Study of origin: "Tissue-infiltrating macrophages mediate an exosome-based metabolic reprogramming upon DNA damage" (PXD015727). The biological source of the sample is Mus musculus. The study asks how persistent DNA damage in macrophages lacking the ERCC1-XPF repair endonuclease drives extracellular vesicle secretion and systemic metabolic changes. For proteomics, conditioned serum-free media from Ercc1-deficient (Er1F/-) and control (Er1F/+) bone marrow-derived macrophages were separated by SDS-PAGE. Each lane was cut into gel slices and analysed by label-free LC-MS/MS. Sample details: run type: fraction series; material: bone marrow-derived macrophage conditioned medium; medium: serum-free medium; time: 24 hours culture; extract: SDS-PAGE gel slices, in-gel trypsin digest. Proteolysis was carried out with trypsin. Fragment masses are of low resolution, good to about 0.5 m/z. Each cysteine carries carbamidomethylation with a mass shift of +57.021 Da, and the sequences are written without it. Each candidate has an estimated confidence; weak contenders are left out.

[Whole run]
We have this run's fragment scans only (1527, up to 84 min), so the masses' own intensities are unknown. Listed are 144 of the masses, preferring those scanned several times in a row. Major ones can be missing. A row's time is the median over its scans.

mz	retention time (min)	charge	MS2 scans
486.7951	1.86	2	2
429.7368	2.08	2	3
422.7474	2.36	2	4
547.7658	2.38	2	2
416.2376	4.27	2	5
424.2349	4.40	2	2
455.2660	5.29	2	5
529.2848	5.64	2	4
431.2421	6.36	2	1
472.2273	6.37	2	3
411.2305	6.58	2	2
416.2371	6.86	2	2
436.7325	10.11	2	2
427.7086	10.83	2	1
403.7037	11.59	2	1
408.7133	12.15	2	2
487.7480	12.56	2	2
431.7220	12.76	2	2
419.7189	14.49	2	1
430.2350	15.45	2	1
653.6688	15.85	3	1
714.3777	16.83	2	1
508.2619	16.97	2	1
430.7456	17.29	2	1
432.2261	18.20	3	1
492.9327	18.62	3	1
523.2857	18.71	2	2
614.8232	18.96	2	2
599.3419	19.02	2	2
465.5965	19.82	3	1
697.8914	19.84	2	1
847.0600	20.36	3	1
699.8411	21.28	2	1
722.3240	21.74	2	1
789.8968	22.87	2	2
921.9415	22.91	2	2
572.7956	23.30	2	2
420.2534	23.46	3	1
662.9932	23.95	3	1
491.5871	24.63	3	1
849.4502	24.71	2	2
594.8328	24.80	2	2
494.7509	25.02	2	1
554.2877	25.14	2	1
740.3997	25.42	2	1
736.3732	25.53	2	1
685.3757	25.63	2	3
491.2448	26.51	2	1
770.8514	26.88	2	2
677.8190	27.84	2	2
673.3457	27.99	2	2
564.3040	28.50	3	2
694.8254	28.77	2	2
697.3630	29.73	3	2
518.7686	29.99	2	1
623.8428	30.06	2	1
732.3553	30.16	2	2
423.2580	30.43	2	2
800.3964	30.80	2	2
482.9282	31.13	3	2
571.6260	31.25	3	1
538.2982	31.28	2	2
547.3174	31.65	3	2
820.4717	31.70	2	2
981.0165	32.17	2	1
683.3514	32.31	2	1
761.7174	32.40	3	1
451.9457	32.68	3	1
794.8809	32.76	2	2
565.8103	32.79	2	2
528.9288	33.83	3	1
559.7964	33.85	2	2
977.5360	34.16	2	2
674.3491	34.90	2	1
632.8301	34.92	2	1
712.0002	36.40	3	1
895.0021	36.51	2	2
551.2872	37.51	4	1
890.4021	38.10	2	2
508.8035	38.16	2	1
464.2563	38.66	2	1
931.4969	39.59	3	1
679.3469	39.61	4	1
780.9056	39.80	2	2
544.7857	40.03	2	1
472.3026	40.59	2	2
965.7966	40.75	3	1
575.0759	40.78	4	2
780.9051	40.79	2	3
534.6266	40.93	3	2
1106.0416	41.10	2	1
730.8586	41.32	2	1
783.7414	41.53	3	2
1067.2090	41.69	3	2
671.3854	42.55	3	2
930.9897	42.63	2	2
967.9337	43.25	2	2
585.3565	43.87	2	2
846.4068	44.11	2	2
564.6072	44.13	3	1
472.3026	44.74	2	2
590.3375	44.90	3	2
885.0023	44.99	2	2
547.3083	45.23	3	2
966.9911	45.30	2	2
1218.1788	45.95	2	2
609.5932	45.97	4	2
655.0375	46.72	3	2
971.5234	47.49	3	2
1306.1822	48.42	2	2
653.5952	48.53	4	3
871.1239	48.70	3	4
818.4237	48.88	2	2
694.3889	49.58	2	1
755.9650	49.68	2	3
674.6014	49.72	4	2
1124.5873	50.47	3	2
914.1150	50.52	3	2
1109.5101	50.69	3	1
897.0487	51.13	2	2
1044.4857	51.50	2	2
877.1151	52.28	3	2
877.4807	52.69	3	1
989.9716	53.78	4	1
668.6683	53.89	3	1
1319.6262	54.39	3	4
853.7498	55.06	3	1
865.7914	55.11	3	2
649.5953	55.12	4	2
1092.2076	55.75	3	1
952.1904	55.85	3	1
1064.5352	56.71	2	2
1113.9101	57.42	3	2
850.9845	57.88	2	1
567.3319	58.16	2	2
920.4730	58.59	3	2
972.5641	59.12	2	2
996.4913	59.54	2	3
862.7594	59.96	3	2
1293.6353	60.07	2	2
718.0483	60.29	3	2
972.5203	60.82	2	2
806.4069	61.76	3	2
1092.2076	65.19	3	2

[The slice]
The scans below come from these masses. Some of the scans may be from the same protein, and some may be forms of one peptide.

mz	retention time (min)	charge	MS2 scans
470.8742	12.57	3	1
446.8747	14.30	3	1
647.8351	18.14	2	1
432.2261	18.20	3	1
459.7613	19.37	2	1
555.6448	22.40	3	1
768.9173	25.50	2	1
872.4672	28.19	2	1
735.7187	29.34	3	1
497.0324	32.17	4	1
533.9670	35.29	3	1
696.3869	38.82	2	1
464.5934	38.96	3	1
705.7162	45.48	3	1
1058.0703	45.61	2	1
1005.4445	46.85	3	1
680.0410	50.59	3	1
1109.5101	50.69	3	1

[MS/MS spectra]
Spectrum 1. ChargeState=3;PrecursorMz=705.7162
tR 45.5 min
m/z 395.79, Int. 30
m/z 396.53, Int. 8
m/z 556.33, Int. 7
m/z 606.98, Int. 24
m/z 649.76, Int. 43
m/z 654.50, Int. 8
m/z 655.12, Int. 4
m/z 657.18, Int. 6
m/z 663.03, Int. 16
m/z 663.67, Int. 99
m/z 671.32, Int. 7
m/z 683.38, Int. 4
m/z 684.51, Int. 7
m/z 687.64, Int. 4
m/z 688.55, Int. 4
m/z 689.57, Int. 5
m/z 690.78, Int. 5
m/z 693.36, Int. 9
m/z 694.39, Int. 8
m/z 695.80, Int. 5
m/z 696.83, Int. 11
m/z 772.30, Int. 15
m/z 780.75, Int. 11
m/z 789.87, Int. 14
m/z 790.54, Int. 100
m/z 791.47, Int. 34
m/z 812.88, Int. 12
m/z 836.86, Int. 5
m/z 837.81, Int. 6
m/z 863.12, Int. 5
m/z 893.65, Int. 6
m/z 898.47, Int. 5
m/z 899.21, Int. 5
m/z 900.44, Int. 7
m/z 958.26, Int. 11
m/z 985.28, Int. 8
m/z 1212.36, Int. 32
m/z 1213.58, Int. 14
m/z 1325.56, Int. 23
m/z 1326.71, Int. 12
What each peak is: 693.36 [y6], 790.54 [y7 +P], 395.79 [y7 2+], 780.75 [y14 2+], 836.86 [y15 2+ +L], 893.65 [y16 2+ +L], 958.26 [y17 2+ +E], 556.33 [b5], 671.32 [b6 +D], 1212.36 [b11], 606.98 [b11 2+], 1325.56 [b12 +I], 663.67 [b12 2+], 985.28 [b18 2+], 654.50 [b12-H2O 2+], 772.30 [y7-H2O or y14-NH3 2+], 791.47 [y7 isotope], 1326.71 [b12 isotope]
Top hit: AEELLDGIQDKIPTFQGLK
Match confidence: 0.99
From: N-acetylneuraminate lyase (Npl, Q9DCJ9)

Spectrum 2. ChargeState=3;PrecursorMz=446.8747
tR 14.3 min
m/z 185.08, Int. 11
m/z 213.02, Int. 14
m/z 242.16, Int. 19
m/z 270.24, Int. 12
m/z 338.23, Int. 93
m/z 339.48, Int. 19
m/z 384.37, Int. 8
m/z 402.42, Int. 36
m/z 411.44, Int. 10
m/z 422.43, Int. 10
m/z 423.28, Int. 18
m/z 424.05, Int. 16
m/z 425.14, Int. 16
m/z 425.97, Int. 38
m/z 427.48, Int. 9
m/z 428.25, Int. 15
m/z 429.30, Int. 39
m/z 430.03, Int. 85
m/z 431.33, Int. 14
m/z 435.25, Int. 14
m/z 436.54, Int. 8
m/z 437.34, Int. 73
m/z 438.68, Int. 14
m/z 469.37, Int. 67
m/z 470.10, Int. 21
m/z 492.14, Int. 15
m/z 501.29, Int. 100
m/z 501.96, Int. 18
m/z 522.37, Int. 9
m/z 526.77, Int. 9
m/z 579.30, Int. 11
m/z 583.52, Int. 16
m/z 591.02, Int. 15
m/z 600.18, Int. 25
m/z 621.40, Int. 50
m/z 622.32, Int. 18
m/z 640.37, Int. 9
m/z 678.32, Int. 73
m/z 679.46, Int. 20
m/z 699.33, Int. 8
What each peak is: 338.23 [y2 +YR], 600.18 [y4 +M(+15.99)D], 699.33 [y5 +V], 469.37 [y7 2+ +TH], 526.77 [y8 2+ +D], 591.02 [y9 2+ +K], 402.42 [b4], 640.37 [b6 +TH], 501.29 [b9 2+ +VM(+15.99)D], 270.24 [b3-NH3]
Top hit: ASKDTHVM(+15.99)DYR
Match confidence: 0.99
From: Proteasome activator complex subunit 2 (Psme2, P97372)

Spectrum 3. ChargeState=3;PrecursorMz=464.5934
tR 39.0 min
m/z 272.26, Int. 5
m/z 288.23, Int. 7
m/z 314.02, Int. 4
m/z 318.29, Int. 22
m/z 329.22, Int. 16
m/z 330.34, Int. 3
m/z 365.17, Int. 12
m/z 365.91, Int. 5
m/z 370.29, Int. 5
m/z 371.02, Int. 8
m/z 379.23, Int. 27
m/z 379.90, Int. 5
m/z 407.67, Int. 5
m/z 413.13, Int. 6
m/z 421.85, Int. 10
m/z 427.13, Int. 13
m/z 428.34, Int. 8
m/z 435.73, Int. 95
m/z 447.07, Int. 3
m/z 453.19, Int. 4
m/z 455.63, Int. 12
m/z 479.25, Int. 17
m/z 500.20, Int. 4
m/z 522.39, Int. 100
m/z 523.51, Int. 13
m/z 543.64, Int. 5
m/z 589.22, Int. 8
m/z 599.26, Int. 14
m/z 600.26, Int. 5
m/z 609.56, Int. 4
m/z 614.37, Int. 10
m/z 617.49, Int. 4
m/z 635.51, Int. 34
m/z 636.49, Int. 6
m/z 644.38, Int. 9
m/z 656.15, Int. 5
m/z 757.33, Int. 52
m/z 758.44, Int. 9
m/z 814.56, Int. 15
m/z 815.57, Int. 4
What each peak is: 288.23 [y2 +LR], 522.39 [y4 +SF], 635.51 [y5 +I], 318.29 [y5 2+], 644.38 [b6], 757.33 [b7 +L], 379.23 [b7 2+], 479.25 [b9 2+ +IS], 609.56 [b11 2+ +FL], 617.49 [y5-H2O], 370.29 [b7-H2O 2+], 435.73 [b8 2+ or y11 3+], 523.51 [y4 isotope], 636.49 [y5 isotope], 758.44 [b7 isotope]
Top hit: SQNKDALISFLR
Match confidence: 0.99
From: N-acetylneuraminate lyase (Npl, Q9DCJ9)

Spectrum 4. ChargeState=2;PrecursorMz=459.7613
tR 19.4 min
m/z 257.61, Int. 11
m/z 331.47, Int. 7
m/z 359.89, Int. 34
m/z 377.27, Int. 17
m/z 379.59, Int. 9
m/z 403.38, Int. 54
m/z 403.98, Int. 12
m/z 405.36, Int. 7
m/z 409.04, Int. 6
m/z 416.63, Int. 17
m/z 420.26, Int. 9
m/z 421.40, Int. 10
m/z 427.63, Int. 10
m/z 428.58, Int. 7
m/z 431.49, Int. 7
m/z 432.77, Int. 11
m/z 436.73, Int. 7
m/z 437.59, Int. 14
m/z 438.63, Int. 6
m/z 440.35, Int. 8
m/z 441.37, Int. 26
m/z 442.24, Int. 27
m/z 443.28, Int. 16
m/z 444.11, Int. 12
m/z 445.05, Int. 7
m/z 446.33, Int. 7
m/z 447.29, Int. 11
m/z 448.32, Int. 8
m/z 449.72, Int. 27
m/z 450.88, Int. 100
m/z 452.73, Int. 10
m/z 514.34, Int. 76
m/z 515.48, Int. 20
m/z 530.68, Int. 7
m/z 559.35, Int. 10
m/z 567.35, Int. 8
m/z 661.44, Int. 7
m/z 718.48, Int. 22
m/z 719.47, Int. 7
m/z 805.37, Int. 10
What each peak is: 514.34 [y4], 257.61 [y4 2+], 661.44 [y5 +F], 331.47 [y5 2+], 718.48 [y6 +G], 359.89 [y6 2+], 805.37 [y7 +S], 403.38 [y7 2+], 405.36 [b4], 450.88 [precursor-H2O 2+], 515.48 [y4 isotope], 719.47 [y6 isotope]
Top hit: ISGFPKNR
Match confidence: 0.70
From: L-lactate dehydrogenase A chain (Ldha, P06151), if the peptide is right

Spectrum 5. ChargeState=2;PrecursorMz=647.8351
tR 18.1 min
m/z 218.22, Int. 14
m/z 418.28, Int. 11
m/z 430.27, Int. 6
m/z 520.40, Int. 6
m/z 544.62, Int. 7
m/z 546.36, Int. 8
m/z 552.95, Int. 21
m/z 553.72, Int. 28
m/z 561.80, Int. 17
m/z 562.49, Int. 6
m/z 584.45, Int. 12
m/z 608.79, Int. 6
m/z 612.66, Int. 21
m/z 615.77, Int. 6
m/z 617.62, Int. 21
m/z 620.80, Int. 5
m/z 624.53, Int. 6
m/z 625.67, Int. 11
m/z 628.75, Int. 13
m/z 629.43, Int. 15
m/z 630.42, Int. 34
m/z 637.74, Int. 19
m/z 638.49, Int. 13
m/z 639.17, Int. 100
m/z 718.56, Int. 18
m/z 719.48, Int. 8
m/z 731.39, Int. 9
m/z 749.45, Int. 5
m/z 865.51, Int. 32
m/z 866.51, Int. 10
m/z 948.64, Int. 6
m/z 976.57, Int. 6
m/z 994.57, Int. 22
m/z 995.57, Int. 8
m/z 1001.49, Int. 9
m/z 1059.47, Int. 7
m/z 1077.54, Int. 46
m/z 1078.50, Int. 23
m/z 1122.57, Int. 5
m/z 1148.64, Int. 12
What each peak is: 218.22 [y2 +AK], 418.28 [y4 +AE], 546.36 [y5 +K], 718.56 [y7 +TA], 865.51 [y8 +F], 994.57 [y9 +E], 1122.57 [y10 +Q], 561.80 [y10 2+], 612.66 [y11 2+ +T], 430.27 [b4], 749.45 [b7 +FTA], 948.64 [b9 +KA], 1077.54 [b10 +E], 1148.64 [b11 +A], 976.57 [y9-H2O], 552.95 [y10-H2O 2+], 731.39 [b7-H2O], 1059.47 [b10-H2O], 639.17 [precursor-H2O 2+], 719.48 [y7 isotope], 866.51 [y8 isotope], 995.57 [y9 isotope], 1078.50 [b10 isotope]
Top hit: ATQEFTAKAEAK
Match confidence: 0.99
From: N-acetylneuraminate lyase (Npl, Q9DCJ9)

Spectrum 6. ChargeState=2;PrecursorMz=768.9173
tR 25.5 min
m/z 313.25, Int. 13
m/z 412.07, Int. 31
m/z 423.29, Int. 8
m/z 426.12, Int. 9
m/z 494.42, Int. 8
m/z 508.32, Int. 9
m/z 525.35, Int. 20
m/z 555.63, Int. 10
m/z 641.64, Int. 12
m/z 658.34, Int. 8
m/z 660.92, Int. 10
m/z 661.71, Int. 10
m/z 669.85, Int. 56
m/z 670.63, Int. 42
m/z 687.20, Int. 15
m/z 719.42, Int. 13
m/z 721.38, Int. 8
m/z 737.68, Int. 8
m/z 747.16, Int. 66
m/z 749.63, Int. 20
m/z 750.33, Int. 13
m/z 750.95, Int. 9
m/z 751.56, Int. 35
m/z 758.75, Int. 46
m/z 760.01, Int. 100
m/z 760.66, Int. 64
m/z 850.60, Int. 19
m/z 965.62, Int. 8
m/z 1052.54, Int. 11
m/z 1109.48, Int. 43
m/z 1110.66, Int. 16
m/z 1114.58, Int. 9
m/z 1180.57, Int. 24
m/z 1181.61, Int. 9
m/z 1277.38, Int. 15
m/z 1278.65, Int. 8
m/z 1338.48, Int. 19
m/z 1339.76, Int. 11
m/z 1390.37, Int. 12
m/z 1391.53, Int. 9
What each peak is: 423.29 [y3 +YLK], 494.42 [y4 +A], 721.38 [y6 +KV], 850.60 [y7 +E], 426.12 [y7 2+], 965.62 [y8 +D], 1052.54 [y9 +S], 1109.48 [y10 +G], 555.63 [y10 2+], 1180.57 [y11 +A], 641.64 [y12 2+ +T], 1338.48 [y13 +G], 669.85 [y13 2+], 719.42 [y14 2+ +V], 687.20 [b8], 1114.58 [b12], 1277.38 [b13 +Y], 1390.37 [b14 +L], 660.92 [y13-H2O 2+], 760.01 [precursor-H2O 2+], 760.66 [precursor-NH3 2+], 1110.66 [y10 isotope], 1181.61 [y11 isotope], 1391.53 [b14 isotope]
Top hit: VVGTAGSDEKVAYLK
Match confidence: 0.99
From: Prostaglandin reductase 1 (Ptgr1, Q91YR9)

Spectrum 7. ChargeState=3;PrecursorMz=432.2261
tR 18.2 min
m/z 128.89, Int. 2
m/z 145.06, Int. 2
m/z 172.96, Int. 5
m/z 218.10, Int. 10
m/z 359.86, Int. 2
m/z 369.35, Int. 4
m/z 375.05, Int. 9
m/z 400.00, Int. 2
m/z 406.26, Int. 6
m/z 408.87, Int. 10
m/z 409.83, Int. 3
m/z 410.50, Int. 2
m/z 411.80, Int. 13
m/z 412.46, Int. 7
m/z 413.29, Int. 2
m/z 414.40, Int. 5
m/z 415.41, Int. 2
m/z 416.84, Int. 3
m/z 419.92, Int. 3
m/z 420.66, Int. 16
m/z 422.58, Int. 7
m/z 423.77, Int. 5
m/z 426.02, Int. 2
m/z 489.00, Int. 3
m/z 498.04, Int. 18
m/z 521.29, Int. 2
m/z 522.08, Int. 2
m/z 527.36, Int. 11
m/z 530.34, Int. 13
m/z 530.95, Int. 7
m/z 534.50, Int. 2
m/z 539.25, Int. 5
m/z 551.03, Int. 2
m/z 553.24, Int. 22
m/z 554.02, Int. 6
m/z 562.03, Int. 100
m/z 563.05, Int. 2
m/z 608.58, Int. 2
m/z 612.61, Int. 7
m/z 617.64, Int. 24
What each peak is: 218.10 [y2 +AK], 498.04 [y9 2+], 562.03 [y10 2+ +Q], 408.87 [y11 3+ +T], 172.96 [b2 +AT], 539.25 [b10 2+], 530.34 [b10-H2O 2+], 145.06 [a2], 375.05 [b7 2+ or y10 3+], 553.24 [y10-NH3 2+ or y10-H2O 2+]
Top hit: ATQEFTAKAEAK
Match confidence: 0.99
From: N-acetylneuraminate lyase (Npl, Q9DCJ9)

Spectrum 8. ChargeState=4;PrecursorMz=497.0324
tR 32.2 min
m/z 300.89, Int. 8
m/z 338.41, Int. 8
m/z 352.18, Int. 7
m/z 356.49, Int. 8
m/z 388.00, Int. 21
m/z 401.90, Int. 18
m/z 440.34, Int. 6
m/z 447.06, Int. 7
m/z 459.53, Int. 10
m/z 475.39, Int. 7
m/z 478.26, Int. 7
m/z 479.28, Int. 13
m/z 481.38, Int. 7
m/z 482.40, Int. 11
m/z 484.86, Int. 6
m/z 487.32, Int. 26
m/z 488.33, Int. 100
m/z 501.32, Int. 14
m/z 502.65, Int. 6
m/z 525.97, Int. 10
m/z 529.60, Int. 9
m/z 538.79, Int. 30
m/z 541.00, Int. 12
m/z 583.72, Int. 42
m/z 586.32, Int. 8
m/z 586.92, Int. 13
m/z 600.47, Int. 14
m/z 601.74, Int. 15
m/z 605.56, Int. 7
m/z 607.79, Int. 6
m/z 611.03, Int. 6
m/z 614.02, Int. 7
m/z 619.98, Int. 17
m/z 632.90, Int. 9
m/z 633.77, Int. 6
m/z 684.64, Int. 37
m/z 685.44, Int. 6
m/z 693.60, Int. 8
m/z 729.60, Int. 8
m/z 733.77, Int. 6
What each peak is: 501.32 [y4], 600.47 [y5 +V], 300.89 [y5 2+], 729.60 [y6 +E], 482.40 [y8 2+ +AY], 525.97 [y9 2+ +S], 583.72 [y10 2+ +D], 632.90 [y11 2+ +V], 693.60 [b12 2+], 684.64 [b12-H2O 2+]
Top hit: EVHKQVVDSAYEVIKLK
Match confidence: 0.99
From: L-lactate dehydrogenase A chain (Ldha, P06151)

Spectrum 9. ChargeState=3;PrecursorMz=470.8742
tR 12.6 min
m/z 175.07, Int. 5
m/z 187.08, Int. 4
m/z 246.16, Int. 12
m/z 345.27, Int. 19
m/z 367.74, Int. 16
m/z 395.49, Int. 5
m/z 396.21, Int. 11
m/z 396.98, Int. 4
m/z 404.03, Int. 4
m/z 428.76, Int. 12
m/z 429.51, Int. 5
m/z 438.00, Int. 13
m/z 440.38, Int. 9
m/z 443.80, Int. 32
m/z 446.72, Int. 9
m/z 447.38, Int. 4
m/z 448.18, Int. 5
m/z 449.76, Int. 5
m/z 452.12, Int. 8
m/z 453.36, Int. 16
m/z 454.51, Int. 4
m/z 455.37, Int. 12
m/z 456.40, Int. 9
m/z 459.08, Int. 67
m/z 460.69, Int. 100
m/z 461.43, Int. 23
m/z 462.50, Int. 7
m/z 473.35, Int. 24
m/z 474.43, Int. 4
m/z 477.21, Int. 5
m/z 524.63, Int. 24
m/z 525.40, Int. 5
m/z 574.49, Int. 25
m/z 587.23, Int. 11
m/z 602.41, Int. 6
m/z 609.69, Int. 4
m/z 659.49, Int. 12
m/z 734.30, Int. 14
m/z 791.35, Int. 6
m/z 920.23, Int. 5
What each peak is: 175.07 [y1 +R], 246.16 [y2 +A], 345.27 [y3 +V], 473.35 [y4 +Q], 602.41 [y5 +E], 659.49 [y6 +G], 404.03 [y7 2+ +M(+15.99)], 477.21 [y8 2+ +M(+15.99)], 187.08 [b2 +EG], 455.37 [y4-H2O], 587.23 [b5-H2O], 734.30 [b6-H2O], 367.74 [b6-H2O 2+], 791.35 [b7-H2O], 396.21 [b7-H2O 2+], 460.69 [b8-H2O 2+], 574.49 [b10-H2O 2+], 474.43 [y4 isotope]
Top hit: EGDRM(+15.99)M(+15.99)GEQVAR
Match confidence: 0.99
From: Prostaglandin reductase 1 (Ptgr1, Q91YR9)

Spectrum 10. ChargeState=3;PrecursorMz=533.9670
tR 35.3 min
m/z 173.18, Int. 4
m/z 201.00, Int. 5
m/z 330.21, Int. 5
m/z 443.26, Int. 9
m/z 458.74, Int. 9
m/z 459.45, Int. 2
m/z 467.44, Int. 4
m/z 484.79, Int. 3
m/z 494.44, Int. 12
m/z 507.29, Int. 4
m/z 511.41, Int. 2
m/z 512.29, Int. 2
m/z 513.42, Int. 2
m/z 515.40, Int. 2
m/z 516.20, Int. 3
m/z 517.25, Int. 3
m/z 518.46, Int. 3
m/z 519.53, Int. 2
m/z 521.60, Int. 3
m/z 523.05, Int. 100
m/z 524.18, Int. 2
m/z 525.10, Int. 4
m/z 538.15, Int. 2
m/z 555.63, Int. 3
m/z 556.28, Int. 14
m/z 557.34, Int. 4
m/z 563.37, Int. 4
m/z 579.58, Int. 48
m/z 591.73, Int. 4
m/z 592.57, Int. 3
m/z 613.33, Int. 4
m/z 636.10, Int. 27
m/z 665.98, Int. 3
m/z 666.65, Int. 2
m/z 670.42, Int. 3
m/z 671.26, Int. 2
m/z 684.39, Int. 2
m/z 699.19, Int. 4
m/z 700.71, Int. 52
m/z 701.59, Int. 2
What each peak is: 458.74 [y8 2+], 494.44 [y9 2+ +A], 523.05 [y10 2+ +G], 579.58 [y11 2+ +I], 636.10 [y12 2+ +I], 700.71 [y13 2+ +E], 330.21 [b3 +SLE], 443.26 [b4 +I], 556.28 [b5 +I], 613.33 [b6 +G], 684.39 [b7 +A], 173.18 [a2], 557.34 [b5 isotope]
Top hit: SLEIIGAPFSKGQPR
Match confidence: 0.90
From: Arginase-1 (Arg1, Q61176)

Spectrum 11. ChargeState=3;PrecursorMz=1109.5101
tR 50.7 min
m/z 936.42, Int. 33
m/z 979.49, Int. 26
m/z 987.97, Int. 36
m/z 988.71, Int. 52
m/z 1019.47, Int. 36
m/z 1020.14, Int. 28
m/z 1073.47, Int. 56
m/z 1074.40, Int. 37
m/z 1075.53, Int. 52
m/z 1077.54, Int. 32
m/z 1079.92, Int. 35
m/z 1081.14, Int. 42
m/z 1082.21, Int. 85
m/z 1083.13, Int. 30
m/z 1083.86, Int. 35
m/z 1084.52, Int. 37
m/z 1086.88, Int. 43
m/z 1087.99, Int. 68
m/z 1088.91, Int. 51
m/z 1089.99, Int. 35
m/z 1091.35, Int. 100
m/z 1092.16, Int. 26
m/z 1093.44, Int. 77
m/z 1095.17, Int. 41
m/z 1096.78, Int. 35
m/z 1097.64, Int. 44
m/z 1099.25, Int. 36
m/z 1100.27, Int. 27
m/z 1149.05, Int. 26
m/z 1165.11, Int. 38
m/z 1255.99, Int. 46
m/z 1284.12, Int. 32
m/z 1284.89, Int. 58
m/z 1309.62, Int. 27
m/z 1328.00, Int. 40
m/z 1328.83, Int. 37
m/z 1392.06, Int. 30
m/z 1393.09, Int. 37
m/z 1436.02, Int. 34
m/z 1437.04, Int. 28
What each peak is: 1255.99 [y22 2+], 1284.12 [y23 2+ +G], 1075.53 [b14], 1328.00 [y24 2+ or b27 2+], 1392.06 [y26 2+ or b28 2+]
Top hit: (+42.01)-AASGESGASGGGGSTEEAFM(+15.99)TFYSEVKQIEKR
Match confidence: 0.60
From: DnaJ homolog subfamily C member 8 (Dnajc8, Q6NZB0), if the peptide is right

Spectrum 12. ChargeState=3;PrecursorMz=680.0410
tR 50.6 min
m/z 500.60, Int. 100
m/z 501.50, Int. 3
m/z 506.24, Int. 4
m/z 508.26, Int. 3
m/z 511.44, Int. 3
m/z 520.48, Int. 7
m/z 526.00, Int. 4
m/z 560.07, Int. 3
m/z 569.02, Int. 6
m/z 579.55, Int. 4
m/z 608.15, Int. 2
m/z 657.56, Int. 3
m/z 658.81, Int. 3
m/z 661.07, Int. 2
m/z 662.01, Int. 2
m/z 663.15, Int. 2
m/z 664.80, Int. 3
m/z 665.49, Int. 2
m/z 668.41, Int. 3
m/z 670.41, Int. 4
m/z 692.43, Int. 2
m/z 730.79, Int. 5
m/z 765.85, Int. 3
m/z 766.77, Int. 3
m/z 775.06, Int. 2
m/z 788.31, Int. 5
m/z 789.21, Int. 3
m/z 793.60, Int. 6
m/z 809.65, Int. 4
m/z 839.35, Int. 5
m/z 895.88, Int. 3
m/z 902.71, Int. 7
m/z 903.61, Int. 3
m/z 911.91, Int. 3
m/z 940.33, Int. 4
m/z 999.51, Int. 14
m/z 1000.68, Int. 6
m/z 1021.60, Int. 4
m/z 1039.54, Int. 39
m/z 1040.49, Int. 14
What each peak is: 508.26 [y4], 692.43 [y6 +IA], 999.51 [y9 +PPL], 500.60 [y9 2+], 657.56 [y12 2+ +SKV], 940.33 [b8], 1039.54 [b9 +V], 1000.68 [y9 isotope], 1040.49 [b9 isotope]
Top hit: M(+15.99)TLESFSKVPPLIASFVR
Match confidence: 0.99
From: Glutathione S-transferase omega-1 (Gsto1, O09131)

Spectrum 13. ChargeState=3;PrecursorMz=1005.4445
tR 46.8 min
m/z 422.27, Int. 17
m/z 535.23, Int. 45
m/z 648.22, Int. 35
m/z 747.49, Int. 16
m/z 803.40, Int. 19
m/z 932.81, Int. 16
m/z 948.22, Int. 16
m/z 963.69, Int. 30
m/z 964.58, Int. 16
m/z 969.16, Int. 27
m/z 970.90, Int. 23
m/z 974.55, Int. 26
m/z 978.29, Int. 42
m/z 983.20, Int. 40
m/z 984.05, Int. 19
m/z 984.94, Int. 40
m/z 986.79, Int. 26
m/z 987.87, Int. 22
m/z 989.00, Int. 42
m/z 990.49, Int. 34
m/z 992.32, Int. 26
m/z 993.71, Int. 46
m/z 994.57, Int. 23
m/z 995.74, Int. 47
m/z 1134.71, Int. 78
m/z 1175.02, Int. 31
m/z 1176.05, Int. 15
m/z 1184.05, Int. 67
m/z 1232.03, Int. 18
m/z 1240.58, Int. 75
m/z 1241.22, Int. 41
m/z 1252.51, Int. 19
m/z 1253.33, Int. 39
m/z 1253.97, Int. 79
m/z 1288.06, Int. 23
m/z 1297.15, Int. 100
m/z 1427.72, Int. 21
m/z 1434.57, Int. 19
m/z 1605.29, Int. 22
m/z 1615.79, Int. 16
What each peak is: 422.27 [y3 +QM(+15.99)K], 535.23 [y4 +L], 648.22 [y5 +I], 747.49 [y6 +V], 932.81 [y8 +NA], 1134.71 [b21 2+], 1184.05 [b22 2+ +V], 1240.58 [b23 2+ +I], 1297.15 [b24 2+ +L], 1434.57 [b26 2+ +QM(+15.99)], 1175.02 [b22-H2O 2+], 1288.06 [b24-H2O 2+]
Top hit: TASPDGYDCYFDNVGGEFSNAVILQM(+15.99)K
Match confidence: 0.60
From: Prostaglandin reductase 1 (Ptgr1, Q91YR9), if the peptide is right

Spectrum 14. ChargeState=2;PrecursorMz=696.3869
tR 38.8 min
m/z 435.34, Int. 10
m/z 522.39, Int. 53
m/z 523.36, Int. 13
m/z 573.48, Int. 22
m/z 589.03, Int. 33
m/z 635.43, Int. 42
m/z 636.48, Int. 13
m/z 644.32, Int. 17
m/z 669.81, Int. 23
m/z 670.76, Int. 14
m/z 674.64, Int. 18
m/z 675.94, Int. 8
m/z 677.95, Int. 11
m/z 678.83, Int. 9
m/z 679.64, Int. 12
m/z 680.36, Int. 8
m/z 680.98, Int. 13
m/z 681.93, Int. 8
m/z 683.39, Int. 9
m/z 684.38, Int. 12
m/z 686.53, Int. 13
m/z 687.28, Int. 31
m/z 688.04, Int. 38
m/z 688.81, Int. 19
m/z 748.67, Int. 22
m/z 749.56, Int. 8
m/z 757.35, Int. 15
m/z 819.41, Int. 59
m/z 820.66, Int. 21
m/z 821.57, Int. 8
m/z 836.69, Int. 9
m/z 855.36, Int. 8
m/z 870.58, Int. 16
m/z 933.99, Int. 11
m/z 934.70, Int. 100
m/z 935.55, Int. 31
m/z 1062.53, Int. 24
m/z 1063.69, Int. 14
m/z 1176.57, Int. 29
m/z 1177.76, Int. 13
Same neutral mass as scan 3, in a different charge state and at about the same time. Recurring here: that scan's b6, b7, y4 and y5.
What each peak is: 435.34 [y3 +FLR], 522.39 [y4 +S], 635.43 [y5 +I], 748.67 [y6 +L], 819.41 [y7 +A], 934.70 [y8 +D], 1062.53 [y9 +K], 1176.57 [y10 +N], 589.03 [y10 2+], 573.48 [b5], 644.32 [b6 +A], 757.35 [b7 +L], 870.58 [b8 +I], 687.28 [precursor-H2O 2+], 523.36 [y4 isotope], 636.48 [y5 isotope], 749.56 [y6 isotope], 935.55 [y8 isotope], 1063.69 [y9 isotope], 1177.76 [y10 isotope]
Top hit: SQNKDALISFLR
Match confidence: 0.99
From: N-acetylneuraminate lyase (Npl, Q9DCJ9)

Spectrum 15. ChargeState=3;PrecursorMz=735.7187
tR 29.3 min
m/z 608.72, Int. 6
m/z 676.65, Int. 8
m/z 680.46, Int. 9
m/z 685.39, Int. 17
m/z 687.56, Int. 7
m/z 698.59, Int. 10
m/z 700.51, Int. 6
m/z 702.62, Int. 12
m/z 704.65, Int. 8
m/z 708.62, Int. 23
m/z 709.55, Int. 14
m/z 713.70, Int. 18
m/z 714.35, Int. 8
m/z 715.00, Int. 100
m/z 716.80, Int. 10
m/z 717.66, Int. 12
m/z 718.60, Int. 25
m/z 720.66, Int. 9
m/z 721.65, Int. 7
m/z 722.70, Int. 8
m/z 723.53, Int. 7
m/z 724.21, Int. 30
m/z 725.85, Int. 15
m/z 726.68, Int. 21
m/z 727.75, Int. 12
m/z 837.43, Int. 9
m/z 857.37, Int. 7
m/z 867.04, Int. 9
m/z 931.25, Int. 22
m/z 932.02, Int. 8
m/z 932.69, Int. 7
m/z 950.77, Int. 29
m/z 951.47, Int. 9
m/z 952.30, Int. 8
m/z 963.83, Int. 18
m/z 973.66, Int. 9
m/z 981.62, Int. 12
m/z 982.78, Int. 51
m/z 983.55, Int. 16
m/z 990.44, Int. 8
What each peak is: 990.44 [y9], 982.78 [y17 2+], 837.43 [b7], 680.46 [b12 2+], 867.04 [b15 2+ +LFL], 931.25 [b16 2+ +K], 981.62 [b17 2+ +T]
Top hit: LKGEM(+15.99)M(+15.99)DLQHGSLFLKTPK
Match confidence: 0.99
From: L-lactate dehydrogenase A chain (Ldha, P06151)

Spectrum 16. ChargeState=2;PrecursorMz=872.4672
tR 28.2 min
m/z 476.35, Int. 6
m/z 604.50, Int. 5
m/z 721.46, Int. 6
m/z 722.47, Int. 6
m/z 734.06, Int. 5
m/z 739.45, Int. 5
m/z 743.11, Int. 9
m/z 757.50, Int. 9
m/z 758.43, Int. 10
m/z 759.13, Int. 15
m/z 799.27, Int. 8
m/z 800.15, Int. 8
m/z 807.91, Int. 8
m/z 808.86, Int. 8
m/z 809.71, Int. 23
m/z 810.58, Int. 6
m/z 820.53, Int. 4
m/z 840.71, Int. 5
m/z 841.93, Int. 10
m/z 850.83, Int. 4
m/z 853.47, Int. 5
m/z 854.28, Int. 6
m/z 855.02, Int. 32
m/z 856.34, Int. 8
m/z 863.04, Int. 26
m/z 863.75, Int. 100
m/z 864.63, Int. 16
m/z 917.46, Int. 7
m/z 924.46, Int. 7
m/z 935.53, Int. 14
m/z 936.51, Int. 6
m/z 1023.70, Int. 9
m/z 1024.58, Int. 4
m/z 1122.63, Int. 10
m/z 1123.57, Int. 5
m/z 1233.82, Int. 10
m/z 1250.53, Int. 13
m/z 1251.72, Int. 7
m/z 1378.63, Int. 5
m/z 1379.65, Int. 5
What each peak is: 722.47 [y6], 809.71 [y7 +S], 924.46 [y8 +D], 1023.70 [y9 +V], 1122.63 [y10 +V], 1250.53 [y11 +Q], 1378.63 [y12 +K], 758.43 [y13 2+ +H], 807.91 [y14 2+ +V], 721.46 [b6], 820.53 [b7 +V], 935.53 [b8 +D], 743.11 [b13 2+], 476.35 [b4-H2O], 604.50 [b5-H2O], 917.46 [b8-H2O], 863.75 [precursor-H2O 2+], 810.58 [y7 isotope], 936.51 [b8 isotope], 1024.58 [y9 isotope], 1123.57 [y10 isotope], 1251.72 [y11 isotope], 1379.65 [y12 isotope]
Top hit: EVHKQVVDSAYEVIK
Match confidence: 0.99
From: L-lactate dehydrogenase A chain (Ldha, P06151)

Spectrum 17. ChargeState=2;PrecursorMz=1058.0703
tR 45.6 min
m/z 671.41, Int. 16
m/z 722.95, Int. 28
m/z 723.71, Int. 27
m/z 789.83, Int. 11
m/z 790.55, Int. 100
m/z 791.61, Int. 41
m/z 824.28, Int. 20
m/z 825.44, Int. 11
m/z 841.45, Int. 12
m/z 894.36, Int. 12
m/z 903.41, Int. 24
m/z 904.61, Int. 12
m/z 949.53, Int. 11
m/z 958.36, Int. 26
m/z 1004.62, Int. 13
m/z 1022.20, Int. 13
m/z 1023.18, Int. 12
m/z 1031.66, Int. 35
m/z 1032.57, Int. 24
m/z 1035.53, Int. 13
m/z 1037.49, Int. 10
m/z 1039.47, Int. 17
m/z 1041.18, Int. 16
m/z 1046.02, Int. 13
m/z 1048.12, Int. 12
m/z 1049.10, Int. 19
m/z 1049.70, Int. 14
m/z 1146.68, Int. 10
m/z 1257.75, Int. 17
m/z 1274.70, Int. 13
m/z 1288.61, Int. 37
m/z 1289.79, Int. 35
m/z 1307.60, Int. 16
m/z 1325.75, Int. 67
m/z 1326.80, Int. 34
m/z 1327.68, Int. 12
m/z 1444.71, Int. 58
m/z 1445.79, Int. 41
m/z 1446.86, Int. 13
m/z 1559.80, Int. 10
Same neutral mass as scan 1, in a different charge state and at about the same time. Recurring here: that scan's b6, b12, y7 and y17 2+.
What each peak is: 790.55 [y7], 903.41 [y8 +I], 1031.66 [y9 +K], 1146.68 [y10 +D], 1274.70 [y11 +Q], 1444.71 [y13 +GI], 722.95 [y13 2+], 1559.80 [y14 +D], 958.36 [y17 2+ +ELL], 671.41 [b6], 841.45 [b8 +GI], 1325.75 [b12], 1257.75 [y11-NH3], 1307.60 [b12-H2O], 1049.10 [precursor-H2O 2+], 791.61 [y7 isotope], 904.61 [y8 isotope], 1032.57 [y9 isotope], 1326.80 [b12 isotope], 1445.79 [y13 isotope]
Top hit: AEELLDGIQDKIPTFQGLK
Match confidence: 0.99
From: N-acetylneuraminate lyase (Npl, Q9DCJ9)

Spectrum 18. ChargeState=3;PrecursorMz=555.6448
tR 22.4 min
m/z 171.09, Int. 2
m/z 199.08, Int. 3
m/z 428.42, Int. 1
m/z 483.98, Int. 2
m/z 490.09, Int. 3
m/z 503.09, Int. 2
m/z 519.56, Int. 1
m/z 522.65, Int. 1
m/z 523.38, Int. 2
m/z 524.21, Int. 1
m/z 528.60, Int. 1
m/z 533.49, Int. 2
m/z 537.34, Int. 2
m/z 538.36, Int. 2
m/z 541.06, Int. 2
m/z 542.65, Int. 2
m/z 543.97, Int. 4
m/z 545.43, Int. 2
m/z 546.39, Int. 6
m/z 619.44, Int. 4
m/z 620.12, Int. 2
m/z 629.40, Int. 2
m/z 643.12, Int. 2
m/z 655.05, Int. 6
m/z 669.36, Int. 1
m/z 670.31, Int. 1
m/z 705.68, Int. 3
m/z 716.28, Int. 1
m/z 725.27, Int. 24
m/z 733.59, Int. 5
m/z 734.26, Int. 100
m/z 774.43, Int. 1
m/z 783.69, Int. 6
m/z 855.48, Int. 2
Against scan 6, the neutral mass is about 128.09 Da heavier. Moved by the same mass, divided by the ion's charge: scan 6's y7 2+ to 490.09 (y8 2+ here), y10 2+ to 619.44 (y11 2+ here), y12 2+ to 705.68 (y13 2+ here), y13 2+ to 734.26 (y14 2+ here), y14 2+ to 783.69 (y15 2+ here).
What each peak is: 490.09 [y8 2+], 619.44 [y11 2+ +GSD], 655.05 [y12 2+ +A], 705.68 [y13 2+ +T], 734.26 [y14 2+ +G], 783.69 [y15 2+ +V], 199.08 [b2 +VV], 171.09 [a2], 725.27 [y14-H2O 2+ or y14-NH3 2+]
Top hit: VVGTAGSDEKVAYLKK
Match confidence: 0.90
From: Prostaglandin reductase 1 (Ptgr1, Q91YR9)

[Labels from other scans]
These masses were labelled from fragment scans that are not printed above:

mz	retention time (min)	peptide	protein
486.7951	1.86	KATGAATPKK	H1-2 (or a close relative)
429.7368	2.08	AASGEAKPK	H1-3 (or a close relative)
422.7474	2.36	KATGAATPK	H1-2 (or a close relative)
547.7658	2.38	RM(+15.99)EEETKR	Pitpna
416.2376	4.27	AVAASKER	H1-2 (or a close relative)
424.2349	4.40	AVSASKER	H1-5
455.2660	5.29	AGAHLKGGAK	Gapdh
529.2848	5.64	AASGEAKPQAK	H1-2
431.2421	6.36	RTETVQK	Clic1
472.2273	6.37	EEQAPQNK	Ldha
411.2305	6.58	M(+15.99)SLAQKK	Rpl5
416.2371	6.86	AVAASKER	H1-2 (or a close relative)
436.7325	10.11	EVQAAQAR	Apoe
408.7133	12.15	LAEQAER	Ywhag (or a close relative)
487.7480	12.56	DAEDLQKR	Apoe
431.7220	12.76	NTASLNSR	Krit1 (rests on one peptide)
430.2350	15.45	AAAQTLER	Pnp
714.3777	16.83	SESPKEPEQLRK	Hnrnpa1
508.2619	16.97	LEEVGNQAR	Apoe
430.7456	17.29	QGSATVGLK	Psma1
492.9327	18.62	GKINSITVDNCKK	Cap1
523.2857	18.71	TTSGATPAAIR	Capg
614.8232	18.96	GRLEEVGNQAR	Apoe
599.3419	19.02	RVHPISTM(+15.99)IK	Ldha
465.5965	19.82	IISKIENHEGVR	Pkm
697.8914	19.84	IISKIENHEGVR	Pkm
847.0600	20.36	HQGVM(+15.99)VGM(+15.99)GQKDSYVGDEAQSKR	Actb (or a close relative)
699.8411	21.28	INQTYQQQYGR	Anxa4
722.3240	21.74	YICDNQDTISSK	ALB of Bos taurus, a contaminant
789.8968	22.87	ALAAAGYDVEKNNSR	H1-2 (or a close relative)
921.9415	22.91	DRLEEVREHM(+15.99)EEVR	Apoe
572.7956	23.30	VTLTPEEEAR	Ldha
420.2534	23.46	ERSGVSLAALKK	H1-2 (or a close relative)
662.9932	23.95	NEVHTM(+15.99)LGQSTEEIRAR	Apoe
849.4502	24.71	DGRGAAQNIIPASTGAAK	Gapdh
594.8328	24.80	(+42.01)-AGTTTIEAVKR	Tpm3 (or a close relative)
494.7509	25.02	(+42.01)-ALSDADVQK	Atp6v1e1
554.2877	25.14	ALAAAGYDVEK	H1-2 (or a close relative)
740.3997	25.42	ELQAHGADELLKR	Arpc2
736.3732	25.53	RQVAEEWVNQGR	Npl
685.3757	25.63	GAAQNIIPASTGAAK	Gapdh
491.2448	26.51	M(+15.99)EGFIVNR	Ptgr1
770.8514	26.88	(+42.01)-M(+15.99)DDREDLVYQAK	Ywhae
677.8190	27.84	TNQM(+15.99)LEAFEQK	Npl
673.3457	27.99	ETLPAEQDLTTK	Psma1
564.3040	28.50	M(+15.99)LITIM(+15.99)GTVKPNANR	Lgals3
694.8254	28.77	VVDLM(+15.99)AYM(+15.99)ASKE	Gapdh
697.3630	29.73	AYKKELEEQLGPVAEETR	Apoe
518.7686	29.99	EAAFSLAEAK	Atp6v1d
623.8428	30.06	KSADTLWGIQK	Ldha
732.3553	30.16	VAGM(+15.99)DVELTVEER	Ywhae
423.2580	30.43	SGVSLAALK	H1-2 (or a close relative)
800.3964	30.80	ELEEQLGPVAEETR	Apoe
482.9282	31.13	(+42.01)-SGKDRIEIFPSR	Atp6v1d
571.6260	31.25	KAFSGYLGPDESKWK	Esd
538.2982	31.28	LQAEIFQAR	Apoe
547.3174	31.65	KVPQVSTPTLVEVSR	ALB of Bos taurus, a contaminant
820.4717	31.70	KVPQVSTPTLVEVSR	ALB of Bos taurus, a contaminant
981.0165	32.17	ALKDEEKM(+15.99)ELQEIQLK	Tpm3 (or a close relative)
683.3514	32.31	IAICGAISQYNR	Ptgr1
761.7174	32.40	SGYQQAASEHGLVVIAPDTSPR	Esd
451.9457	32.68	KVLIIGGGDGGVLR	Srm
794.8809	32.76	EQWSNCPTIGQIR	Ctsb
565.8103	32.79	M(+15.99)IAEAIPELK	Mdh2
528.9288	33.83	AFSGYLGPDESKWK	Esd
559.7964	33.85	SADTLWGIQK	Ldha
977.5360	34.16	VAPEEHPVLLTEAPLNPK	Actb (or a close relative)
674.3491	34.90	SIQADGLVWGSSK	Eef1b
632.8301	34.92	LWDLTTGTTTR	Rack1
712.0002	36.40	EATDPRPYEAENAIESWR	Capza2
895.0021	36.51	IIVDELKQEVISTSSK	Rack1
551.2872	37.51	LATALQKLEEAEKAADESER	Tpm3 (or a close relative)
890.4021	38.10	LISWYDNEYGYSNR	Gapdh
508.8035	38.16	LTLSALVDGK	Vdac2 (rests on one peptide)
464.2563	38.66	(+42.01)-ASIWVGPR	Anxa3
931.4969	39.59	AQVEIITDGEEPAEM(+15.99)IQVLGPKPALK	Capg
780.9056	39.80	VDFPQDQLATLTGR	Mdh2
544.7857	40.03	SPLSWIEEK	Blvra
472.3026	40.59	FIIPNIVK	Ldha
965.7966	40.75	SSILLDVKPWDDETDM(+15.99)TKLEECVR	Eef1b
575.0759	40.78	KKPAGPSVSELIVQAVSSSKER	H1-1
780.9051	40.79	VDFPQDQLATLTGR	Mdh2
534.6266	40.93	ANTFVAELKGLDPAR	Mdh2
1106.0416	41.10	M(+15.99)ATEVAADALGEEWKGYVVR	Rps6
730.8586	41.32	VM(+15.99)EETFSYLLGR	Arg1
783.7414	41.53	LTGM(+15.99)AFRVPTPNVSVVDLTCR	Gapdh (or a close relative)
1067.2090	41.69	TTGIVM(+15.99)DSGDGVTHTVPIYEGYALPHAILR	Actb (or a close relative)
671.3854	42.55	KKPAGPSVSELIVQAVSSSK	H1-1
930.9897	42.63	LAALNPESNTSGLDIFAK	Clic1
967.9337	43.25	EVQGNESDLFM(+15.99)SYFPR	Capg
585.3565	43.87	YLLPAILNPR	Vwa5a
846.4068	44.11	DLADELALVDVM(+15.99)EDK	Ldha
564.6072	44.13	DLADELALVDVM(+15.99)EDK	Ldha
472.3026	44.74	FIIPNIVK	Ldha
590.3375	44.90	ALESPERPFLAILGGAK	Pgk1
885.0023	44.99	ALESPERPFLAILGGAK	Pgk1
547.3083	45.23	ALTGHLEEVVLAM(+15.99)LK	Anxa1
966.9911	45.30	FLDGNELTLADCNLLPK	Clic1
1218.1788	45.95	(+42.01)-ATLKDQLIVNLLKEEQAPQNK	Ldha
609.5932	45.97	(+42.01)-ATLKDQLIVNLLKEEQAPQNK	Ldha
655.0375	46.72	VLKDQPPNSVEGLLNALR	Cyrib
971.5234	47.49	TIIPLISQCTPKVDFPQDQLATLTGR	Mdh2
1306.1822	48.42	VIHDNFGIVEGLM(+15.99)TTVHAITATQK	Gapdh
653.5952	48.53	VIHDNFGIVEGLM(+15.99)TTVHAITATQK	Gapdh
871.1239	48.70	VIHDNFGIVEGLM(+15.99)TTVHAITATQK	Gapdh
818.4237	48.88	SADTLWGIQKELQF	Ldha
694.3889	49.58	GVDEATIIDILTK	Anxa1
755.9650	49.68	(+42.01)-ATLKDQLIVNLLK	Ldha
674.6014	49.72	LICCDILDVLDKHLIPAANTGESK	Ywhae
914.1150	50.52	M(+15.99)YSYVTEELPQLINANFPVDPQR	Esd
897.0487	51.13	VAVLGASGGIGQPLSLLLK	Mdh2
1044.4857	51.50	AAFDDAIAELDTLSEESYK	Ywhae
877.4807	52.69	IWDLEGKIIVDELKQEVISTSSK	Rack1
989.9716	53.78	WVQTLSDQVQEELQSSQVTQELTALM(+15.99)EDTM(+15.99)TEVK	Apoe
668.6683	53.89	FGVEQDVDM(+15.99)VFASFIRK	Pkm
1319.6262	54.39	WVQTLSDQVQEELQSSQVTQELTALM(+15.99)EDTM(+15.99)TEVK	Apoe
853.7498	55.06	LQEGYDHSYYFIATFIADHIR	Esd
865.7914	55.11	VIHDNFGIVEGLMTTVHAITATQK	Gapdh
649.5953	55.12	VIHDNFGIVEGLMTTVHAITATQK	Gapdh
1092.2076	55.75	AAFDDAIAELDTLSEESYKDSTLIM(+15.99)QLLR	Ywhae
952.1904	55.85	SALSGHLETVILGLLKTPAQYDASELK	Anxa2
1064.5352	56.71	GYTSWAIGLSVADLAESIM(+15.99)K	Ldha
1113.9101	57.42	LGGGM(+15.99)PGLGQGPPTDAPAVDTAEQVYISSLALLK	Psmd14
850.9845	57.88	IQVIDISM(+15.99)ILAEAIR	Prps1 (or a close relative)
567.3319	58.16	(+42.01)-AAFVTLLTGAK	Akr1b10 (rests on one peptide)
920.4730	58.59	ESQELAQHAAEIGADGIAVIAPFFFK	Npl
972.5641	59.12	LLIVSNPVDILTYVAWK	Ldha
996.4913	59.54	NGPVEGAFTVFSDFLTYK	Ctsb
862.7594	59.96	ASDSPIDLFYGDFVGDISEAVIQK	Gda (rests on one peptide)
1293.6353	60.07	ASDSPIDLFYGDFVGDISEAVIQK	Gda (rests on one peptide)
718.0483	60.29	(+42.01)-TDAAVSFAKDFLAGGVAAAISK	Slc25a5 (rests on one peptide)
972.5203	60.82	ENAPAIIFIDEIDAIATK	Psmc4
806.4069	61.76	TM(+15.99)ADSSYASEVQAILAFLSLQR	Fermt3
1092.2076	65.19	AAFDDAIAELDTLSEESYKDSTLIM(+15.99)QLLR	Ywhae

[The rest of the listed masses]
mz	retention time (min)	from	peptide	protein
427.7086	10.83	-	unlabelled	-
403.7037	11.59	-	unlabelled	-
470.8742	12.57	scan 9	EGDRM(+15.99)M(+15.99)GEQVAR	Ptgr1
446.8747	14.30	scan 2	ASKDTHVM(+15.99)DYR	Psme2
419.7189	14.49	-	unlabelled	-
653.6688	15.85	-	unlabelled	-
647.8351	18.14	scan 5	ATQEFTAKAEAK	Npl
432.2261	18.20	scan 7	ATQEFTAKAEAK	Npl
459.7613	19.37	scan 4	ISGFPKNR (uncertain)	Ldha, if the peptide is right
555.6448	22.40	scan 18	VVGTAGSDEKVAYLKK	Ptgr1
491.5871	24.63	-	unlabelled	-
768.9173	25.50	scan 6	VVGTAGSDEKVAYLK	Ptgr1
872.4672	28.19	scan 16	EVHKQVVDSAYEVIK	Ldha
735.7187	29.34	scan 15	LKGEM(+15.99)M(+15.99)DLQHGSLFLKTPK	Ldha
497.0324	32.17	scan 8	EVHKQVVDSAYEVIKLK	Ldha
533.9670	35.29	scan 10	SLEIIGAPFSKGQPR	Arg1
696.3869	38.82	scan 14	SQNKDALISFLR	Npl
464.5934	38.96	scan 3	SQNKDALISFLR	Npl
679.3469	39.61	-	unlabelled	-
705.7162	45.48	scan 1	AEELLDGIQDKIPTFQGLK	Npl
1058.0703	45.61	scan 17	AEELLDGIQDKIPTFQGLK	Npl
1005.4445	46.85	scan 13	TASPDGYDCYFDNVGGEFSNAVILQM(+15.99)K (uncertain)	Ptgr1, if the peptide is right
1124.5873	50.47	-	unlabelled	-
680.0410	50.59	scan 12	M(+15.99)TLESFSKVPPLIASFVR	Gsto1
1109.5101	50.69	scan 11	(+42.01)-AASGESGASGGGGSTEEAFM(+15.99)TFYSEVKQIEKR (uncertain)	Dnajc8, if the peptide is right
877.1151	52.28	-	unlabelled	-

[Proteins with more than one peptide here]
- Scans 1, 3, 5, 7, 14 and 17: 3 peptides of N-acetylneuraminate lyase (Npl, Q9DCJ9). These scans cover residues 118-129, 155-173 and 288-299 of its 320 residues.
- Scans 6, 9 and 18: 3 peptides of Prostaglandin reductase 1 (Ptgr1, Q91YR9). These scans cover residues 59-70 and 169-184 of its 329 residues. Scan 13 may belong here too.
- Scans 8, 15 and 16: 3 peptides of L-lactate dehydrogenase A chain (Ldha, P06151). These scans cover residues 58-76 and 229-245 of its 332 residues. Scan 4 may belong here too.